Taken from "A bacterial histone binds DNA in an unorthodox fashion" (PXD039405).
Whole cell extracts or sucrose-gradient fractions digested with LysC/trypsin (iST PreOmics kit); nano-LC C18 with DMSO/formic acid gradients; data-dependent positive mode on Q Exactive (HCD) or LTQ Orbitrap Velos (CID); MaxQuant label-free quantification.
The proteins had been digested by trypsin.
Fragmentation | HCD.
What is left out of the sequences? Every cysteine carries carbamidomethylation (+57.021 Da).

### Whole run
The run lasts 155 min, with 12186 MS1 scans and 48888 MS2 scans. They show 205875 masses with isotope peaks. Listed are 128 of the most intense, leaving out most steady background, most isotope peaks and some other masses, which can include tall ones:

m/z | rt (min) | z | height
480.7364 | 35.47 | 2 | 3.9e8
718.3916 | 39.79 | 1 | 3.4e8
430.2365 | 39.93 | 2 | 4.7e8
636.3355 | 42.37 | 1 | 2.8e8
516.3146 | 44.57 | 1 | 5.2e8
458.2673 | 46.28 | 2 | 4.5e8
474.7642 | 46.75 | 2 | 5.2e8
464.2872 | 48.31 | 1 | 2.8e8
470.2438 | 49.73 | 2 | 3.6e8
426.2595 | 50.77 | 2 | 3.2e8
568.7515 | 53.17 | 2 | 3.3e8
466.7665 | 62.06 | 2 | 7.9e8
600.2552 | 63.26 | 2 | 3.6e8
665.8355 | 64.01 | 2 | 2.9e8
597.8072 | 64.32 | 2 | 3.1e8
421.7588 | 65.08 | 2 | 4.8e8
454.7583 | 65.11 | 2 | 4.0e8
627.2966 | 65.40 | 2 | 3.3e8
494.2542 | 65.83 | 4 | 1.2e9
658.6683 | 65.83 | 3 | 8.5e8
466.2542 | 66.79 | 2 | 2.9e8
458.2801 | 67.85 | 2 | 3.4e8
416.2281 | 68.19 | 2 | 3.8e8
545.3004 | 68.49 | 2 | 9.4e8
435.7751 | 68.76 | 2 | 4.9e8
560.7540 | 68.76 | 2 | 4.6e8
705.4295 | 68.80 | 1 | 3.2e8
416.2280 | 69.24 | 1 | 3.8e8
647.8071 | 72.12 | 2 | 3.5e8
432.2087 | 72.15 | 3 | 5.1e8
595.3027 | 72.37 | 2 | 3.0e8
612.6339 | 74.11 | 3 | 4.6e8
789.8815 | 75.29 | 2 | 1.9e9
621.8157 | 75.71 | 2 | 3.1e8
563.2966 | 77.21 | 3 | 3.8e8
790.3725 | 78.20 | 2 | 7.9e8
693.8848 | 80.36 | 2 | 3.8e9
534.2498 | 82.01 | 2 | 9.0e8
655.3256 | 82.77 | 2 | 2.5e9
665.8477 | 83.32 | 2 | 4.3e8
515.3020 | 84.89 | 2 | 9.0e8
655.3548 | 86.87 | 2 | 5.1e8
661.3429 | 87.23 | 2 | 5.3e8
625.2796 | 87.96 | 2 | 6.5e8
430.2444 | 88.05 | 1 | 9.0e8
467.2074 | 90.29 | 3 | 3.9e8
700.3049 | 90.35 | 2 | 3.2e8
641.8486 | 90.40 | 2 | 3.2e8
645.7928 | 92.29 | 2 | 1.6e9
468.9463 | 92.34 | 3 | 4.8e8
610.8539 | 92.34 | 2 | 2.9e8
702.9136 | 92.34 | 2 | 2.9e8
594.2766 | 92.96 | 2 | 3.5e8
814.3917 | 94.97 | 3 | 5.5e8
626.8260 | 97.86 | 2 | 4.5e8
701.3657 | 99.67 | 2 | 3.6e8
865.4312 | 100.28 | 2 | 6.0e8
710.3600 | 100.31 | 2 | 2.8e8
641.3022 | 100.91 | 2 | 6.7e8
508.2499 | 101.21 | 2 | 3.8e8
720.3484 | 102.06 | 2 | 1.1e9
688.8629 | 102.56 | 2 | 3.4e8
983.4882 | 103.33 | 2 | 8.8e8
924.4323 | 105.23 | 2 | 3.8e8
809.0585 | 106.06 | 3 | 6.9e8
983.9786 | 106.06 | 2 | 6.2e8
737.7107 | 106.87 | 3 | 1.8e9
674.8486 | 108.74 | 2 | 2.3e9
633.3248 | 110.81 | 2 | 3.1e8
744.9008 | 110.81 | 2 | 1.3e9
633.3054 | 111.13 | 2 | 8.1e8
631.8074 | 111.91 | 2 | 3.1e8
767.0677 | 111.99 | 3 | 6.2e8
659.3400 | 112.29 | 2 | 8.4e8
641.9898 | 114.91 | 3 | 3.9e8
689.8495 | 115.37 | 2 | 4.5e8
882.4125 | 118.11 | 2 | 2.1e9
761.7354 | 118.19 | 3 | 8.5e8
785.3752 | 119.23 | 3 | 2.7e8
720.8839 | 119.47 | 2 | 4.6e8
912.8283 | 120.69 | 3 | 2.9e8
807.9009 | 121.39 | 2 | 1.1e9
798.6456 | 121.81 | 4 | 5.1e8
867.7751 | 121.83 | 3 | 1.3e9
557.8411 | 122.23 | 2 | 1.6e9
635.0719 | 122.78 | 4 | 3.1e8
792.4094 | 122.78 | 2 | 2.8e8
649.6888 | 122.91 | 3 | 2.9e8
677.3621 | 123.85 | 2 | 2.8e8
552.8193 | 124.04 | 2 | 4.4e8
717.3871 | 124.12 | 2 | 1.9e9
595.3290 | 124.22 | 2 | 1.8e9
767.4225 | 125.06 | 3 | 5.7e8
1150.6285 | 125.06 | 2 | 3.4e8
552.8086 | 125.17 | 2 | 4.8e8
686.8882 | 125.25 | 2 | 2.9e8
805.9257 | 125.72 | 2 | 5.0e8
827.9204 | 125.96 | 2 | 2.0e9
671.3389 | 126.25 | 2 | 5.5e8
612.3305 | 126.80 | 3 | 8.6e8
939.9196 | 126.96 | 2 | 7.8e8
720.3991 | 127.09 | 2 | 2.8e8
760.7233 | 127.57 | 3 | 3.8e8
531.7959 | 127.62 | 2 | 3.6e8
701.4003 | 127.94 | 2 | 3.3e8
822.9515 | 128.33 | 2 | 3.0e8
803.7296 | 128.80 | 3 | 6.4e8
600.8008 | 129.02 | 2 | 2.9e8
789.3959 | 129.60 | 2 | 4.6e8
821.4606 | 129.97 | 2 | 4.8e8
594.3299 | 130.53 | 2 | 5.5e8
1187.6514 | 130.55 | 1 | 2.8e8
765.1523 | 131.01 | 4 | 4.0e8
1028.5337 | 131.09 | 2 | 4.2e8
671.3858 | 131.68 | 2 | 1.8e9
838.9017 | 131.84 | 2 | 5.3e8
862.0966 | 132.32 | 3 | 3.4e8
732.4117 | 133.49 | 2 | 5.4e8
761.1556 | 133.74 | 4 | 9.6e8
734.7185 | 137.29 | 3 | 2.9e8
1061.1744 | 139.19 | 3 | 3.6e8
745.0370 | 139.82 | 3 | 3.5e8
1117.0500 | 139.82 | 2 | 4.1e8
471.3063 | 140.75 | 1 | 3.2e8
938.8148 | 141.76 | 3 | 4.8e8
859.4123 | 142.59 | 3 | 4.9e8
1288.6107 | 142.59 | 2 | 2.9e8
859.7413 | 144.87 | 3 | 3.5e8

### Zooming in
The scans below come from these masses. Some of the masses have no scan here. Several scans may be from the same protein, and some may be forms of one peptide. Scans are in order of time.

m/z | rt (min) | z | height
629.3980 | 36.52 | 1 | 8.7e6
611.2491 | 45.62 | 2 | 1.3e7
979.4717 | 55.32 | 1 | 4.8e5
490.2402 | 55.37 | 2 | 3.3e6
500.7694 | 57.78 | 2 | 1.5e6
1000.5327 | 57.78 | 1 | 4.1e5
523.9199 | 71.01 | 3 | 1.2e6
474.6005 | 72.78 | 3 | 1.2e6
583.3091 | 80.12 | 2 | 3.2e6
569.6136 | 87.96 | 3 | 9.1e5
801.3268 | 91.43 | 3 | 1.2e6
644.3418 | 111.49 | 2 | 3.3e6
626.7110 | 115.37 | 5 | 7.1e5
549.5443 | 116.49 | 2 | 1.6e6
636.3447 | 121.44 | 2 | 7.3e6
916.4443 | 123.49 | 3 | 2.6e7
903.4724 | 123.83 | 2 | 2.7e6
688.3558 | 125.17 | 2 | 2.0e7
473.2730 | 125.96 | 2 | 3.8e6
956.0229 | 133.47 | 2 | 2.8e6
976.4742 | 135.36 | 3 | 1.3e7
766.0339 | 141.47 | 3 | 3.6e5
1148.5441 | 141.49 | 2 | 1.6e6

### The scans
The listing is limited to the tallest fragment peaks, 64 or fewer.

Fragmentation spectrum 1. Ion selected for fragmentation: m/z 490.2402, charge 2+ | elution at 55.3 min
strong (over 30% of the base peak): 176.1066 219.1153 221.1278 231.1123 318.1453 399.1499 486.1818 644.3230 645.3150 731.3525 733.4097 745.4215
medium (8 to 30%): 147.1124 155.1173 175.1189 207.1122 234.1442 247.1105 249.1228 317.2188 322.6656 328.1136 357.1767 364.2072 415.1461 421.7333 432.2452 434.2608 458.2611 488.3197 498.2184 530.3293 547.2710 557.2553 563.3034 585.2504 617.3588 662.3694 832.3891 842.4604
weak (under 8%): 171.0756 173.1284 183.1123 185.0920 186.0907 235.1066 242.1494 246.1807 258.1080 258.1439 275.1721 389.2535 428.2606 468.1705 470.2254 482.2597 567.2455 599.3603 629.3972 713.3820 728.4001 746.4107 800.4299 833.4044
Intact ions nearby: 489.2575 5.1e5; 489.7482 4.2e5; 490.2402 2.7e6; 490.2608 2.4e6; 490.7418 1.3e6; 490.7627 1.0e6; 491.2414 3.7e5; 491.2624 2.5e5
Candidate: FTSPDDAVK 99%
From: Ribose 5-phosphate isomerase B (rpiB, Q6MLK0)
Labelled peaks: y1+ = 147.1124; y2+ = 246.1807; y3+ = 317.2188; y4+ = 432.2452; y5+ = 547.2710; y6+ = 644.3230; y6++ = 322.6656; y7+ = 731.3525; b2+ = 249.1228; y7-H2O++ = 357.1767; b2-H2O+ = 231.1123; b3-H2O+ = 318.1453; a2+ = 221.1278; int(PDD) = 328.1136; int(PDDA) = 399.1499; int(SPDD) = 415.1461; int(PDDAV) = 498.2184

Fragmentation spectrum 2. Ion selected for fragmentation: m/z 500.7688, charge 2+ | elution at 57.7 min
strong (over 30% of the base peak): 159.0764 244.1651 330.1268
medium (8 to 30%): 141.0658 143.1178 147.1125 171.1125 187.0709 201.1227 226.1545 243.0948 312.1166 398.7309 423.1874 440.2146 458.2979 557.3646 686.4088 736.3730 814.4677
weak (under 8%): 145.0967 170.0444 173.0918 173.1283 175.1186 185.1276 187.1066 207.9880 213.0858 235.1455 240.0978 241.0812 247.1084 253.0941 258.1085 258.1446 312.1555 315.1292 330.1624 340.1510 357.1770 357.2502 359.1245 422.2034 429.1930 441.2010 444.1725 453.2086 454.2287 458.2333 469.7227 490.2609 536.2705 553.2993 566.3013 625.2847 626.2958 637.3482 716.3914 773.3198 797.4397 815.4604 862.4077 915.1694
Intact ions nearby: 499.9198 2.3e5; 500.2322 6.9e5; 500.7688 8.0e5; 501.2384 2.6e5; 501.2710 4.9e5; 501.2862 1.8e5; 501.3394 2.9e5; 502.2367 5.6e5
Candidate: GEQEVTIPK 99%
From: tRNA pseudouridine synthase B (truB, Q6MMS4)
Labelled peaks: y1+ = 147.1125; y2+ = 244.1651; y3+ = 357.2502; y4+ = 458.2979; y5+ = 557.3646; y6+ = 686.4088; y7+ = 814.4677; b2+ = 187.0709; b3+ = 315.1292; b4+ = 444.1725; y2-H2O+ = 226.1545; y7-NH3+ = 797.4397; y7-H2O++ = 398.7309; a2+ = 159.0764; int(QEV) = 357.1770

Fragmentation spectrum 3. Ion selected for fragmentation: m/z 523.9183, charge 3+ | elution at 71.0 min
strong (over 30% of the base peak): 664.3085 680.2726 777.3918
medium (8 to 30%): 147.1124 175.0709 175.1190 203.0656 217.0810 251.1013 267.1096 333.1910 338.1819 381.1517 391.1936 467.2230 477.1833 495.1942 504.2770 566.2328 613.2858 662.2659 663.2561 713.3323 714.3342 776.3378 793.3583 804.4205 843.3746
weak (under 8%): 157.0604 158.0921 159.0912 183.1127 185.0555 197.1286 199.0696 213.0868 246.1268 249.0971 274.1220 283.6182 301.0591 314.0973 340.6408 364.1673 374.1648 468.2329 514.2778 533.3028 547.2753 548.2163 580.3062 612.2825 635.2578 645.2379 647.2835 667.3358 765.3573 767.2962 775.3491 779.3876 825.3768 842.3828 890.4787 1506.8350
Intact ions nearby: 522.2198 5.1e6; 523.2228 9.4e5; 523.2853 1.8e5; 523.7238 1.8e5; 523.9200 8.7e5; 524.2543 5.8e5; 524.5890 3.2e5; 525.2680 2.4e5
Candidate: EHNNANILCLSER 70%; or EHNNANIICLSER 25%
These differ only by I and L, which have the same mass.
From: Ribose 5-phosphate isomerase B (rpiB, Q6MLK0)
Labelled peaks, taking the likeliest candidate: y1+ = 175.1190; y3+ = 391.1936; y4+ = 504.2770; y5+ = 664.3085; y6+ = 777.3918; y7+ = 890.4787; b2+ = 267.1096; b3+ = 381.1517; b4+ = 495.1942; b5+ = 566.2328; b5++ = 283.6182; b6+ = 680.2726; b6++ = 340.6408; b7+ = 793.3583; y1-NH3+ = 158.0921; y3-NH3+ = 374.1648; y5-NH3+ = 647.2835; b2-H2O+ = 249.0971; b4-H2O+ = 477.1833; b5-H2O+ = 548.2163; b6-H2O+ = 662.2659; b7-H2O+ = 775.3491; b7-NH3+ = 776.3378; int(SE-H2O) = 199.0696; int(SE) = 217.0810; int(LC-CO) = 246.1268; int(LC) = 274.1220

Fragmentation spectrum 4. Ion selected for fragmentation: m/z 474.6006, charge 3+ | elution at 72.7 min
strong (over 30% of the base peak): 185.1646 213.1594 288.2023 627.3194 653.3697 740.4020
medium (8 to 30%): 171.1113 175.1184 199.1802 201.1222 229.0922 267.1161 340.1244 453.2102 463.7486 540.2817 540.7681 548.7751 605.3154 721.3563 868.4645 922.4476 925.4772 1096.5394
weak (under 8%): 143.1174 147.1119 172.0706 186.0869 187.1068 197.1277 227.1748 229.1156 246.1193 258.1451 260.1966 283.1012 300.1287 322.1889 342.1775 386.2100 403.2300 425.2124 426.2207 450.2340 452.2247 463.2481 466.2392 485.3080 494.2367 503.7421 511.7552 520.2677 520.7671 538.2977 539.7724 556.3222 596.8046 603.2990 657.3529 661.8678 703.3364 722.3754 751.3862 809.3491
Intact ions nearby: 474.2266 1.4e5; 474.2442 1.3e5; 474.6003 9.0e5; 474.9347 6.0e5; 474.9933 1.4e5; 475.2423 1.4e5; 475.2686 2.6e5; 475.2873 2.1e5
Candidate: VLLGNGQISHDLR 99%
From: tRNA pseudouridine synthase B (truB, Q6MMS4)
Labelled peaks: y1+ = 175.1184; y2+ = 288.2023; y3+ = 403.2300; y4+ = 540.2817; y5+ = 627.3194; y6+ = 740.4020; y7+ = 868.4645; y8+ = 925.4772; y8++ = 463.2481; y9++ = 520.2677; y10+ = 1096.5394; y10++ = 548.7751; y11++ = 605.3154; y12++ = 661.8678; b2+ = 213.1594; y3-NH3+ = 386.2100; y7-NH3++ = 426.2207; y9-NH3++ = 511.7552; y10-H2O++ = 539.7724; y11-NH3++ = 596.8046; a2+ = 185.1646; int(LG-CO) = 143.1174; int(LG) = 171.1113; int(GN) = 172.0706; int(GQ) = 186.0869; int(LL-CO) = 199.1802; int(IS) = 201.1222; int(LL) = 227.1748; int(GNG) = 229.0922; int(DL) = 229.1156; int(NGQ) = 300.1287; int(SHD) = 340.1244; int(LGNG) = 342.1775; int(ISHD) = 453.2102; int(QISH) = 466.2392

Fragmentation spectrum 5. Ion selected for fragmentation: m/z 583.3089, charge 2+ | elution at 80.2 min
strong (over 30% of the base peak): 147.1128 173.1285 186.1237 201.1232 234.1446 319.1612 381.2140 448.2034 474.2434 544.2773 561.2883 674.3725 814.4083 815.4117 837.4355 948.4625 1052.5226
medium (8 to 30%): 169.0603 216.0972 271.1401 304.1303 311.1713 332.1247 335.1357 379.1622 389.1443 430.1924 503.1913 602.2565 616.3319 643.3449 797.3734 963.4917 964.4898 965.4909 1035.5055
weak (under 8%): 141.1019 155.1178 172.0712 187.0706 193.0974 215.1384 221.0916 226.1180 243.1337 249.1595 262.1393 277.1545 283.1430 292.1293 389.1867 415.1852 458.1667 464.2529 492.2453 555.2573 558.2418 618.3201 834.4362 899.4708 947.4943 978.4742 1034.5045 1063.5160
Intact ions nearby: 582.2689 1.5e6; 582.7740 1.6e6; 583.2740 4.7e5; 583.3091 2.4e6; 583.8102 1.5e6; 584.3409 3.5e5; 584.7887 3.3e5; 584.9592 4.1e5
Candidate: LSQYILEGDK 99%
From: tRNA pseudouridine synthase B (truB, Q6MMS4)
Labelled peaks: y1+ = 147.1128; y2+ = 262.1393; y3+ = 319.1612; y4+ = 448.2034; y5+ = 561.2883; y6+ = 674.3725; y7+ = 837.4355; y8+ = 965.4909; y9+ = 1052.5226; b2+ = 201.1232; b4+ = 492.2453; y4-H2O+ = 430.1924; y8-NH3+ = 948.4625; y9-NH3+ = 1035.5055; b3-H2O+ = 311.1713; a2+ = 173.1285; a4+ = 464.2529; int(LE-CO) = 215.1384; int(SQ) = 216.0972; int(LE) = 243.1337; int(YI-CO) = 249.1595; int(YI) = 277.1545; int(QY) = 292.1293; int(SQY) = 379.1622; int(LEGD) = 415.1852
Likely co-fragmented peptide: EGYGNVYFSK (2+), giving b2+ = 187.0706; y2+ = 234.1446; y3+ = 381.2140; y4+ = 544.2773; y5+ = 643.3449; y7+ = 814.4083

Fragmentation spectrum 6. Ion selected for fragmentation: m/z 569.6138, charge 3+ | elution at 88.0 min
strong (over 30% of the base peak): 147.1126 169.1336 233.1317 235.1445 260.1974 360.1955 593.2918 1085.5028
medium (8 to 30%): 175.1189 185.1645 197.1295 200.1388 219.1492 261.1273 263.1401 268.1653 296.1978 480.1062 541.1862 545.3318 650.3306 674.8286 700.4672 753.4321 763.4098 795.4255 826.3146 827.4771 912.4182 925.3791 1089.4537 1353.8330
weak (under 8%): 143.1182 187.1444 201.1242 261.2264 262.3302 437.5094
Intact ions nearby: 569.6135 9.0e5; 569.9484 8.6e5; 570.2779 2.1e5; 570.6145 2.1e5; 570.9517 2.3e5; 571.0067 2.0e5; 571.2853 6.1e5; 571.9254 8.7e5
Candidate: M(+15.99)IVYVGCDHAGLDLK 90%
From: Ribose 5-phosphate isomerase B (rpiB, Q6MLK0)
Labelled peaks: y1+ = 147.1126; y2+ = 260.1974; y5+ = 545.3318; y7+ = 753.4321; y10+ = 1085.5028; b2+ = 261.1273; b3+ = 360.1955; b2-CH4SO+ = 197.1295; b3-CH4SO+ = 296.1978; a2+ = 233.1317; int(VY-CO) = 235.1445; int(VY) = 263.1401

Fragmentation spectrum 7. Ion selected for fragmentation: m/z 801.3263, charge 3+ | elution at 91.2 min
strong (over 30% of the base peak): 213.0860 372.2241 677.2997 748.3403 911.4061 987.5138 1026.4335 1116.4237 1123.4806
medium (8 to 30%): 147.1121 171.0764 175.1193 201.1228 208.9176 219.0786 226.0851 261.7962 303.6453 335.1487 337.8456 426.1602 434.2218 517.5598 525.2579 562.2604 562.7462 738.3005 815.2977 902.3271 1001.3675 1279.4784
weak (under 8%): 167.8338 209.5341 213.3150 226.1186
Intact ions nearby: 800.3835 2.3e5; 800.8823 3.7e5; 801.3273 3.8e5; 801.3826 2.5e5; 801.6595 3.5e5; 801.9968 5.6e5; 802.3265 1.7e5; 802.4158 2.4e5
Candidate: DMGTHSADSVDYPDYADQVCR 99%
From: Ribose 5-phosphate isomerase B (rpiB, Q6MLK0)
Labelled peaks: y1+ = 175.1193; y2+ = 335.1487; y3+ = 434.2218; y5+ = 677.2997; y6+ = 748.3403; y7+ = 911.4061; y8+ = 1026.4335; y9+ = 1123.4806; b8+ = 815.2977; b9+ = 902.3271; b11+ = 1116.4237; b12+ = 1279.4784; a2+ = 219.0786; int(PD) = 213.0860

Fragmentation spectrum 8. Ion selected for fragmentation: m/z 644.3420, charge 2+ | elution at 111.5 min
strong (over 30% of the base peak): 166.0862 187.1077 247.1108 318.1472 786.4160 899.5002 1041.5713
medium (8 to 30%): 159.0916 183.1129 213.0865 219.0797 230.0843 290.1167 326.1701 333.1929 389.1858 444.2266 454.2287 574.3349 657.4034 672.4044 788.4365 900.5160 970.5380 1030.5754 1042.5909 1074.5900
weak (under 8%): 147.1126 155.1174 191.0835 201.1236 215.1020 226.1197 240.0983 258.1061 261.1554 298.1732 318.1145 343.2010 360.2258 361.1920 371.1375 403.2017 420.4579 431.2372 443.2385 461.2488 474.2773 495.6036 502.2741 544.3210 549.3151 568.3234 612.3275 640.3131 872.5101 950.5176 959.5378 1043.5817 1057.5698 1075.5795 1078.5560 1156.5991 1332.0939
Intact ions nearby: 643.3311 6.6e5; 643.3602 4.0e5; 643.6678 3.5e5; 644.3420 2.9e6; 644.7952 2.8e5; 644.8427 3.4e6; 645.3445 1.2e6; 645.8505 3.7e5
Candidate: VM(+15.99)AALPDIQWK 99%
From: Ribose 5-phosphate isomerase B (rpiB, Q6MLK0)
Labelled peaks: y1+ = 147.1126; y2+ = 333.1929; y3+ = 461.2488; y4+ = 574.3349; y6+ = 786.4160; y7+ = 899.5002; y8+ = 970.5380; y9+ = 1041.5713; b2+ = 247.1108; b3+ = 318.1472; b4+ = 389.1858; b5+ = 502.2741; y3-H2O+ = 443.2385; y3-NH3+ = 444.2266; b2-CH4SO+ = 183.1129; a4+ = 361.1920; a5+ = 474.2773; int(M(+15.99)A-CO) = 191.0835; int(PD) = 213.0865; int(M(+15.99)A) = 219.0797; int(M(+15.99)AA) = 290.1167; int(LPD) = 326.1701; int(M(+15.99)AAL) = 403.2017; int(PDIQ) = 454.2287; int(PDIQW) = 640.3131; immonium W = 159.0916

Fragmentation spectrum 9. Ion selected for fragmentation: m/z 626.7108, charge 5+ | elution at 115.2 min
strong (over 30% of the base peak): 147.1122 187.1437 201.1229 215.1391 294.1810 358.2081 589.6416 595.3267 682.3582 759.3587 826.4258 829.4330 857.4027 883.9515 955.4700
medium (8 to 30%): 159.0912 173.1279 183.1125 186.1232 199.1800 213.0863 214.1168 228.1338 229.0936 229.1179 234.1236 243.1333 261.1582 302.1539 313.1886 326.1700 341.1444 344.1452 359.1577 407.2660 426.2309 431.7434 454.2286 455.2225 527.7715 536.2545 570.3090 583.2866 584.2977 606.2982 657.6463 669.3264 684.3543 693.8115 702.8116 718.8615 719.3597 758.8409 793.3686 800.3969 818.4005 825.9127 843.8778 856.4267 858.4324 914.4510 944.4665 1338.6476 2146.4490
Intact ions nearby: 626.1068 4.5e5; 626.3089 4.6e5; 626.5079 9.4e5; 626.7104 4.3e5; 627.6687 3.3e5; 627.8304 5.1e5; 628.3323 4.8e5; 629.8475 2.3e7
Candidate: unassigned

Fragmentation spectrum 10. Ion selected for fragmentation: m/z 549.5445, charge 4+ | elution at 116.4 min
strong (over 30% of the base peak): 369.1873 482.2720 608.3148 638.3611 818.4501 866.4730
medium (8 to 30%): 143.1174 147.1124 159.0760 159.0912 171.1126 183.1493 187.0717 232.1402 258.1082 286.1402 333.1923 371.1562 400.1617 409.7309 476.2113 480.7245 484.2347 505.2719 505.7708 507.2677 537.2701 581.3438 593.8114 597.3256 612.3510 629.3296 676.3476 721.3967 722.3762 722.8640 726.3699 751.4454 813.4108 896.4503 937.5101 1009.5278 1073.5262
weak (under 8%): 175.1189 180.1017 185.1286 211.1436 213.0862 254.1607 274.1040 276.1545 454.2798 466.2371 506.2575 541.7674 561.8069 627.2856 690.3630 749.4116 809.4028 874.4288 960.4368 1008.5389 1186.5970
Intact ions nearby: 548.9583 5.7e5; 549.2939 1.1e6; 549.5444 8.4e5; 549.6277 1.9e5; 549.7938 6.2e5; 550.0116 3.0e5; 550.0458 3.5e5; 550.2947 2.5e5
Candidate: not identified

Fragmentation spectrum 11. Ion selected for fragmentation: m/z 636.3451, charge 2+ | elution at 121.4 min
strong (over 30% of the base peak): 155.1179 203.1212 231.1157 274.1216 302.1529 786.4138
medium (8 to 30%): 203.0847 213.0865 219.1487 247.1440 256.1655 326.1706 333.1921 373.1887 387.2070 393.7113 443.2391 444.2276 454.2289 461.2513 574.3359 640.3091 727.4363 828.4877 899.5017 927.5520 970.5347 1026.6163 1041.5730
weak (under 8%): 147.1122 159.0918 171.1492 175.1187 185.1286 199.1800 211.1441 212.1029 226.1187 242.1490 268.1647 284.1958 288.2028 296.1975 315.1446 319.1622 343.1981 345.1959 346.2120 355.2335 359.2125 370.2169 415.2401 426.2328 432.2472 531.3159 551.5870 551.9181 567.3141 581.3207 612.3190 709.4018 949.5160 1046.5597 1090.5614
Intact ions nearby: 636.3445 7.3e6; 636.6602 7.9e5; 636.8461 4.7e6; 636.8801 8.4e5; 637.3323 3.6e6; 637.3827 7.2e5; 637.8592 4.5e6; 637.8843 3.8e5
Against scan 8, this peptide measures about 15.99 Da lighter. Recurring here: that scan's y1+, y2+, y3+, y4+, y6+, y7+, y8+ and y9+. Moved by the same mass: that scan's b2+ to 231.1157, b3+ to 302.1529, b4+ to 373.1887.
Candidate: VMAALPDIQWK 99%
From: Ribose 5-phosphate isomerase B (rpiB, Q6MLK0)
Labelled peaks: y1+ = 147.1122; y2+ = 333.1921; y3+ = 461.2513; y4+ = 574.3359; y6+ = 786.4138; y6++ = 393.7113; y7+ = 899.5017; y8+ = 970.5347; y9+ = 1041.5730; b2+ = 231.1157; b3+ = 302.1529; b4+ = 373.1887; y3-H2O+ = 443.2391; y3-NH3+ = 444.2276; a2+ = 203.1212; a4+ = 345.1959; int(AL) = 185.1286; int(MA) = 203.0847; int(LP) = 211.1441; int(PD) = 213.0865; int(IQ) = 242.1490; int(AAL) = 256.1655; int(MAA) = 274.1216; int(QW) = 315.1446; int(LPD) = 326.1706; int(MAAL) = 387.2070; int(PDIQ) = 454.2289; int(PDIQW) = 640.3091; immonium W = 159.0918

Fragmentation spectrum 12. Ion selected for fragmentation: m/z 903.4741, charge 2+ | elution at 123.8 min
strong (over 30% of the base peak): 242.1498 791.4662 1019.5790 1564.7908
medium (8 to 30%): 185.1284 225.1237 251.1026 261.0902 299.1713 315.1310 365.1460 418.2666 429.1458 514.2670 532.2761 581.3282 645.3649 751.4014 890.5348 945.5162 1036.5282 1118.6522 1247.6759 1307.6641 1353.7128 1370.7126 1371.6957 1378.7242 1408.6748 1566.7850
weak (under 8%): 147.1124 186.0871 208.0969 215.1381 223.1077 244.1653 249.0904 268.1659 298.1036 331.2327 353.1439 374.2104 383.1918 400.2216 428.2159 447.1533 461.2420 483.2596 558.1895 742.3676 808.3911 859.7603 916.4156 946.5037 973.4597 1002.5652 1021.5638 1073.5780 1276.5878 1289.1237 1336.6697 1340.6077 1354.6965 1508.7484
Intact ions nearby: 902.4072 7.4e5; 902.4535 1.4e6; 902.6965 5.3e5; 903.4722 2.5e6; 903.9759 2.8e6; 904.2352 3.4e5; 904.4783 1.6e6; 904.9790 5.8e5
Candidate: LQGEMEVEVPIYSAIK 99%
From: tRNA pseudouridine synthase B (truB, Q6MMS4)
Labelled peaks: y1+ = 147.1124; y3+ = 331.2327; y4+ = 418.2666; y5+ = 581.3282; y7+ = 791.4662; y8+ = 890.5348; y9+ = 1019.5790; y10+ = 1118.6522; y11+ = 1247.6759; y12+ = 1378.7242; y14+ = 1564.7908; b2+ = 242.1498; b3+ = 299.1713; b4+ = 428.2159; b8+ = 916.4156; b2-NH3+ = 225.1237; a4+ = 400.2216; int(AI) = 185.1284; int(QG) = 186.0871; int(YS-CO) = 223.1077; int(YS) = 251.1026; int(EM) = 261.0902; int(QGE) = 315.1310; int(PIY) = 374.2104; int(GEME) = 447.1533; int(PIYS) = 461.2420; int(PIYSA) = 532.2761; int(PIYSAI) = 645.3649

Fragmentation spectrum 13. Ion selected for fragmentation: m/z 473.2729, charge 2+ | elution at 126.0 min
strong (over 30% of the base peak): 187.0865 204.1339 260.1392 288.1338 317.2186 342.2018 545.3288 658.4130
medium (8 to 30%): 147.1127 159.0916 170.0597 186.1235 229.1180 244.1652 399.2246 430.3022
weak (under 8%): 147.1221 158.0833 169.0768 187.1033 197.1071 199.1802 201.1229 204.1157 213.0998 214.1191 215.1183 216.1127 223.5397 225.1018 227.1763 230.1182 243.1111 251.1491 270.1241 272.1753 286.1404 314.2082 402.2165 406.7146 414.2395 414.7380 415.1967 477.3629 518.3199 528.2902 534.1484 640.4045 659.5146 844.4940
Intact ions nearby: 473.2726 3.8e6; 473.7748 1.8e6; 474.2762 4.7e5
Candidate: TWIDLLGK 99%
From: tRNA pseudouridine synthase B (truB, Q6MMS4)
Labelled peaks: y1+ = 147.1127; y2+ = 204.1339; y3+ = 317.2186; y4+ = 430.3022; y5+ = 545.3288; y6+ = 658.4130; y7+ = 844.4940; b2+ = 288.1338; y2-H2O+ = 186.1235; y6-H2O+ = 640.4045; y7-NH3++ = 414.2395; b2-H2O+ = 270.1241; a2+ = 260.1392; int(LL-CO) = 199.1802; int(ID-CO) = 201.1229; int(LL) = 227.1763; int(ID) = 229.1180; int(IDL) = 342.2018; int(DLLG) = 399.2246; int(WID) = 415.1967; immonium W = 159.0916

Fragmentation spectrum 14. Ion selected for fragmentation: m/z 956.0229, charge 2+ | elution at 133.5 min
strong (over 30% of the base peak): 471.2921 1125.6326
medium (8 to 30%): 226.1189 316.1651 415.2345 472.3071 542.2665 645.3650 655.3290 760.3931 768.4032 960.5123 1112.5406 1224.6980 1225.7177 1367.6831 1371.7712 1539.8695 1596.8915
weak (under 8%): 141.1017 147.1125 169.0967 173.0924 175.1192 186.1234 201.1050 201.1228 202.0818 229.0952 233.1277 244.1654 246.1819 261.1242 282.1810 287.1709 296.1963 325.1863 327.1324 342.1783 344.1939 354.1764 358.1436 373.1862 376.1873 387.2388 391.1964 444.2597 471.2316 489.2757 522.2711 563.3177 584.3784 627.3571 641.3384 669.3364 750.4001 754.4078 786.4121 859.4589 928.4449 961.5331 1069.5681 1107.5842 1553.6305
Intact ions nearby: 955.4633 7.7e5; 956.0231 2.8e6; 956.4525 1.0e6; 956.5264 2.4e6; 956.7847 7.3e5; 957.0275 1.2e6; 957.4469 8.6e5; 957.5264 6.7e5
Candidate: GGSLGPAFVPMELALPQVK 99%
From: tRNA pseudouridine synthase B (truB, Q6MMS4)
Labelled peaks: y1+ = 147.1125; y2+ = 246.1819; y4+ = 471.2921; y5+ = 584.3784; y10+ = 1125.6326; y10++ = 563.3177; y11+ = 1224.6980; y12+ = 1371.7712; y14+ = 1539.8695; y15+ = 1596.8915; b3+ = 202.0818; b9+ = 786.4121; b5-H2O+ = 354.1764; b7-H2O+ = 522.2711; b8-H2O+ = 669.3364; b9-H2O+ = 768.4032; int(PA-CO) = 141.1017; int(PA) = 169.0967; int(SL) = 201.1228; int(PQ) = 226.1189; int(ALP) = 282.1810; int(PAF) = 316.1651; int(PQV) = 325.1863; int(FVP) = 344.1939; int(PME) = 358.1436; int(GPAF) = 373.1862; int(PAFV) = 415.2345; int(PMELA) = 542.2665

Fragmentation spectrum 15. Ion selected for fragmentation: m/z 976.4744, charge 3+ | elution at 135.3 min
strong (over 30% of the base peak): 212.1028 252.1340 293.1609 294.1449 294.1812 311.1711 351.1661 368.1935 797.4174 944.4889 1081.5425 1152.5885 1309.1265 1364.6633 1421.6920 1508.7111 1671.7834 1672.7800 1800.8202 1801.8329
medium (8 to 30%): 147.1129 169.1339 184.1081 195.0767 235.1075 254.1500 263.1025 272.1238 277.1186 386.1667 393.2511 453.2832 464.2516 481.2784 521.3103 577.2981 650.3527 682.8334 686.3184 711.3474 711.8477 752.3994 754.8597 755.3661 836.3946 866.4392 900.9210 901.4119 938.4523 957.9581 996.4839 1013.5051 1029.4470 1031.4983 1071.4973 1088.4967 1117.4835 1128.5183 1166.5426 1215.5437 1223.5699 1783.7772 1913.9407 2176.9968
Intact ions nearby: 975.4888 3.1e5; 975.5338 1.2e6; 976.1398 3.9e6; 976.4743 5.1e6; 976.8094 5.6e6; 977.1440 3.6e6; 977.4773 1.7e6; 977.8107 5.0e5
Candidate: NPVGLNGVDFIEYSGPDAHFFEQVFK via the M+1 peak 90%
From: 4-hydroxyphenylpyruvate dioxygenase (Bd3543, Q6MHJ8)
Labelled peaks: y1+ = 147.1129; y2+ = 294.1812; y3+ = 393.2511; y4+ = 521.3103; y5+ = 650.3527; y6+ = 797.4174; y7+ = 944.4889; y8+ = 1081.5425; y9+ = 1152.5885; y11+ = 1364.6633; y11++ = 682.8334; y12+ = 1421.6920; y12++ = 711.3474; y13+ = 1508.7111; y13++ = 754.8597; y14+ = 1671.7834; y14++ = 836.3946; y15+ = 1800.8202; y15++ = 900.9210; y18++ = 1088.4967; y20++ = 1166.5426; y21++ = 1223.5699; b2+ = 212.1028; b3+ = 311.1711; b4+ = 368.1935; b5+ = 481.2784; b9+ = 866.4392; b10+ = 1013.5051; y15-NH3+ = 1783.7772; b2-NH3+ = 195.0767; b3-H2O+ = 293.1609; b3-NH3+ = 294.1449; b4-NH3+ = 351.1661; b5-NH3+ = 464.2516; b10-NH3+ = 996.4839; a2+ = 184.1081; a5+ = 453.2832; int(DF-CO) = 235.1075; int(PVG) = 254.1500; int(DF) = 263.1025; int(GVD) = 272.1238; int(FE) = 277.1186; int(NGVD) = 386.1667; y12++ isotope = 711.8477; y13++ isotope = 755.3661; y14+ isotope = 1672.7800; y15+ isotope = 1801.8329

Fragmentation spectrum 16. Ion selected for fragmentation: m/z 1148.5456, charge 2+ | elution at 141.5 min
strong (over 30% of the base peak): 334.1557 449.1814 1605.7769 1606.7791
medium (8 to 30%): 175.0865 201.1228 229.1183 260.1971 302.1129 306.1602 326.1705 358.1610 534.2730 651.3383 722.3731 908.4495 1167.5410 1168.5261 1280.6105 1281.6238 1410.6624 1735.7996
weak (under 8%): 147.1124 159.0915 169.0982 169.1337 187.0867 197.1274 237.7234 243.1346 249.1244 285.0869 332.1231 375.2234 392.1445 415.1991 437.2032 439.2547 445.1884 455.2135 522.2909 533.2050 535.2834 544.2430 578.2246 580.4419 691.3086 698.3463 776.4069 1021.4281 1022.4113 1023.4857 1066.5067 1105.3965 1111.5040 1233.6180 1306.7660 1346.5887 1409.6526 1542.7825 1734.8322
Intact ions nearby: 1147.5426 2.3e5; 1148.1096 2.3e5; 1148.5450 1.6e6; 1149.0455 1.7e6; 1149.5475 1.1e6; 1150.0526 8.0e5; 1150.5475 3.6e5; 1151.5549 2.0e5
Candidate: FWDIEPVEIGSDWAEFDIK 99%
From: tRNA pseudouridine synthase B (truB, Q6MMS4)
Labelled peaks: y1+ = 147.1124; y2+ = 260.1971; y3+ = 375.2234; y4+ = 522.2909; y5+ = 651.3383; y6+ = 722.3731; y7+ = 908.4495; y8+ = 1023.4857; y10+ = 1167.5410; y11+ = 1280.6105; y12+ = 1409.6526; y14+ = 1605.7769; y15+ = 1734.8322; b2+ = 334.1557; b3+ = 449.1814; b5+ = 691.3086; y18-NH3++ = 1066.5067; a2+ = 306.1602; int(PV-CO) = 169.1337; int(PV) = 197.1274; int(DI-CO) = 201.1228; int(DI) = 229.1183; int(IE) = 243.1346; int(WD) = 302.1129; int(EPV) = 326.1705; int(DIE) = 358.1610; int(EFD) = 392.1445; int(WDI) = 415.1991; int(IEPV) = 439.2547; int(DIEP) = 455.2135; int(WDIE) = 544.2430; immonium W = 159.0915; y11+ isotope = 1281.6238; y14+ isotope = 1606.7791

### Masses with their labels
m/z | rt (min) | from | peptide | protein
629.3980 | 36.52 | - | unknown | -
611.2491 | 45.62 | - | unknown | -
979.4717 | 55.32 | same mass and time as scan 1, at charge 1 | FTSPDDAVK | rpiB
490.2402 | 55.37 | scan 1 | FTSPDDAVK | rpiB
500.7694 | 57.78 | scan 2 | GEQEVTIPK | truB
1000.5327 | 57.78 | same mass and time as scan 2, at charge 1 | GEQEVTIPK | truB
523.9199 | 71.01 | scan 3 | EHNNANILCLSER (I or L uncertain) | rpiB
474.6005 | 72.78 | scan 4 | VLLGNGQISHDLR | truB
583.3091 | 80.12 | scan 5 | LSQYILEGDK | truB
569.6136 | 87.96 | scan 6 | M(+15.99)IVYVGCDHAGLDLK | rpiB
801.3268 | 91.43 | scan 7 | DMGTHSADSVDYPDYADQVCR | rpiB
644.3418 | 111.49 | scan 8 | VM(+15.99)AALPDIQWK | rpiB
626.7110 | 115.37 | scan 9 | unknown | -
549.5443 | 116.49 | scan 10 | unknown | -
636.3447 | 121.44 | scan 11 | VMAALPDIQWK | rpiB
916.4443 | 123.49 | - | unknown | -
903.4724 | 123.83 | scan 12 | LQGEMEVEVPIYSAIK | truB
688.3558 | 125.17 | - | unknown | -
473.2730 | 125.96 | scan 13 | TWIDLLGK | truB
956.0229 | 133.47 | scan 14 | GGSLGPAFVPMELALPQVK | truB
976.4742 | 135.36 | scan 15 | NPVGLNGVDFIEYSGPDAHFFEQVFK via the M+1 peak | 4-hydroxyphenylpyruvate dioxygenase (Q6MHJ8)
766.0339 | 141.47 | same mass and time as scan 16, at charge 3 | FWDIEPVEIGSDWAEFDIK | truB
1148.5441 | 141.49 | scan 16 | FWDIEPVEIGSDWAEFDIK | truB

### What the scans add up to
- Scans 1, 3, 6, 7, 8 and 11: 5 peptides of Ribose 5-phosphate isomerase B (rpiB, Q6MLK0). These scans cover residues 1-15, 18-49 and 109-130 of its 158 residues.
- Scans 2, 4, 5, 12, 13, 14 and 16: 7 peptides of tRNA pseudouridine synthase B (truB, Q6MMS4). These scans cover residues 61-70, 112-127, 139-147, 152-170, 179-186, 222-240 and 250-262 of its 308 residues.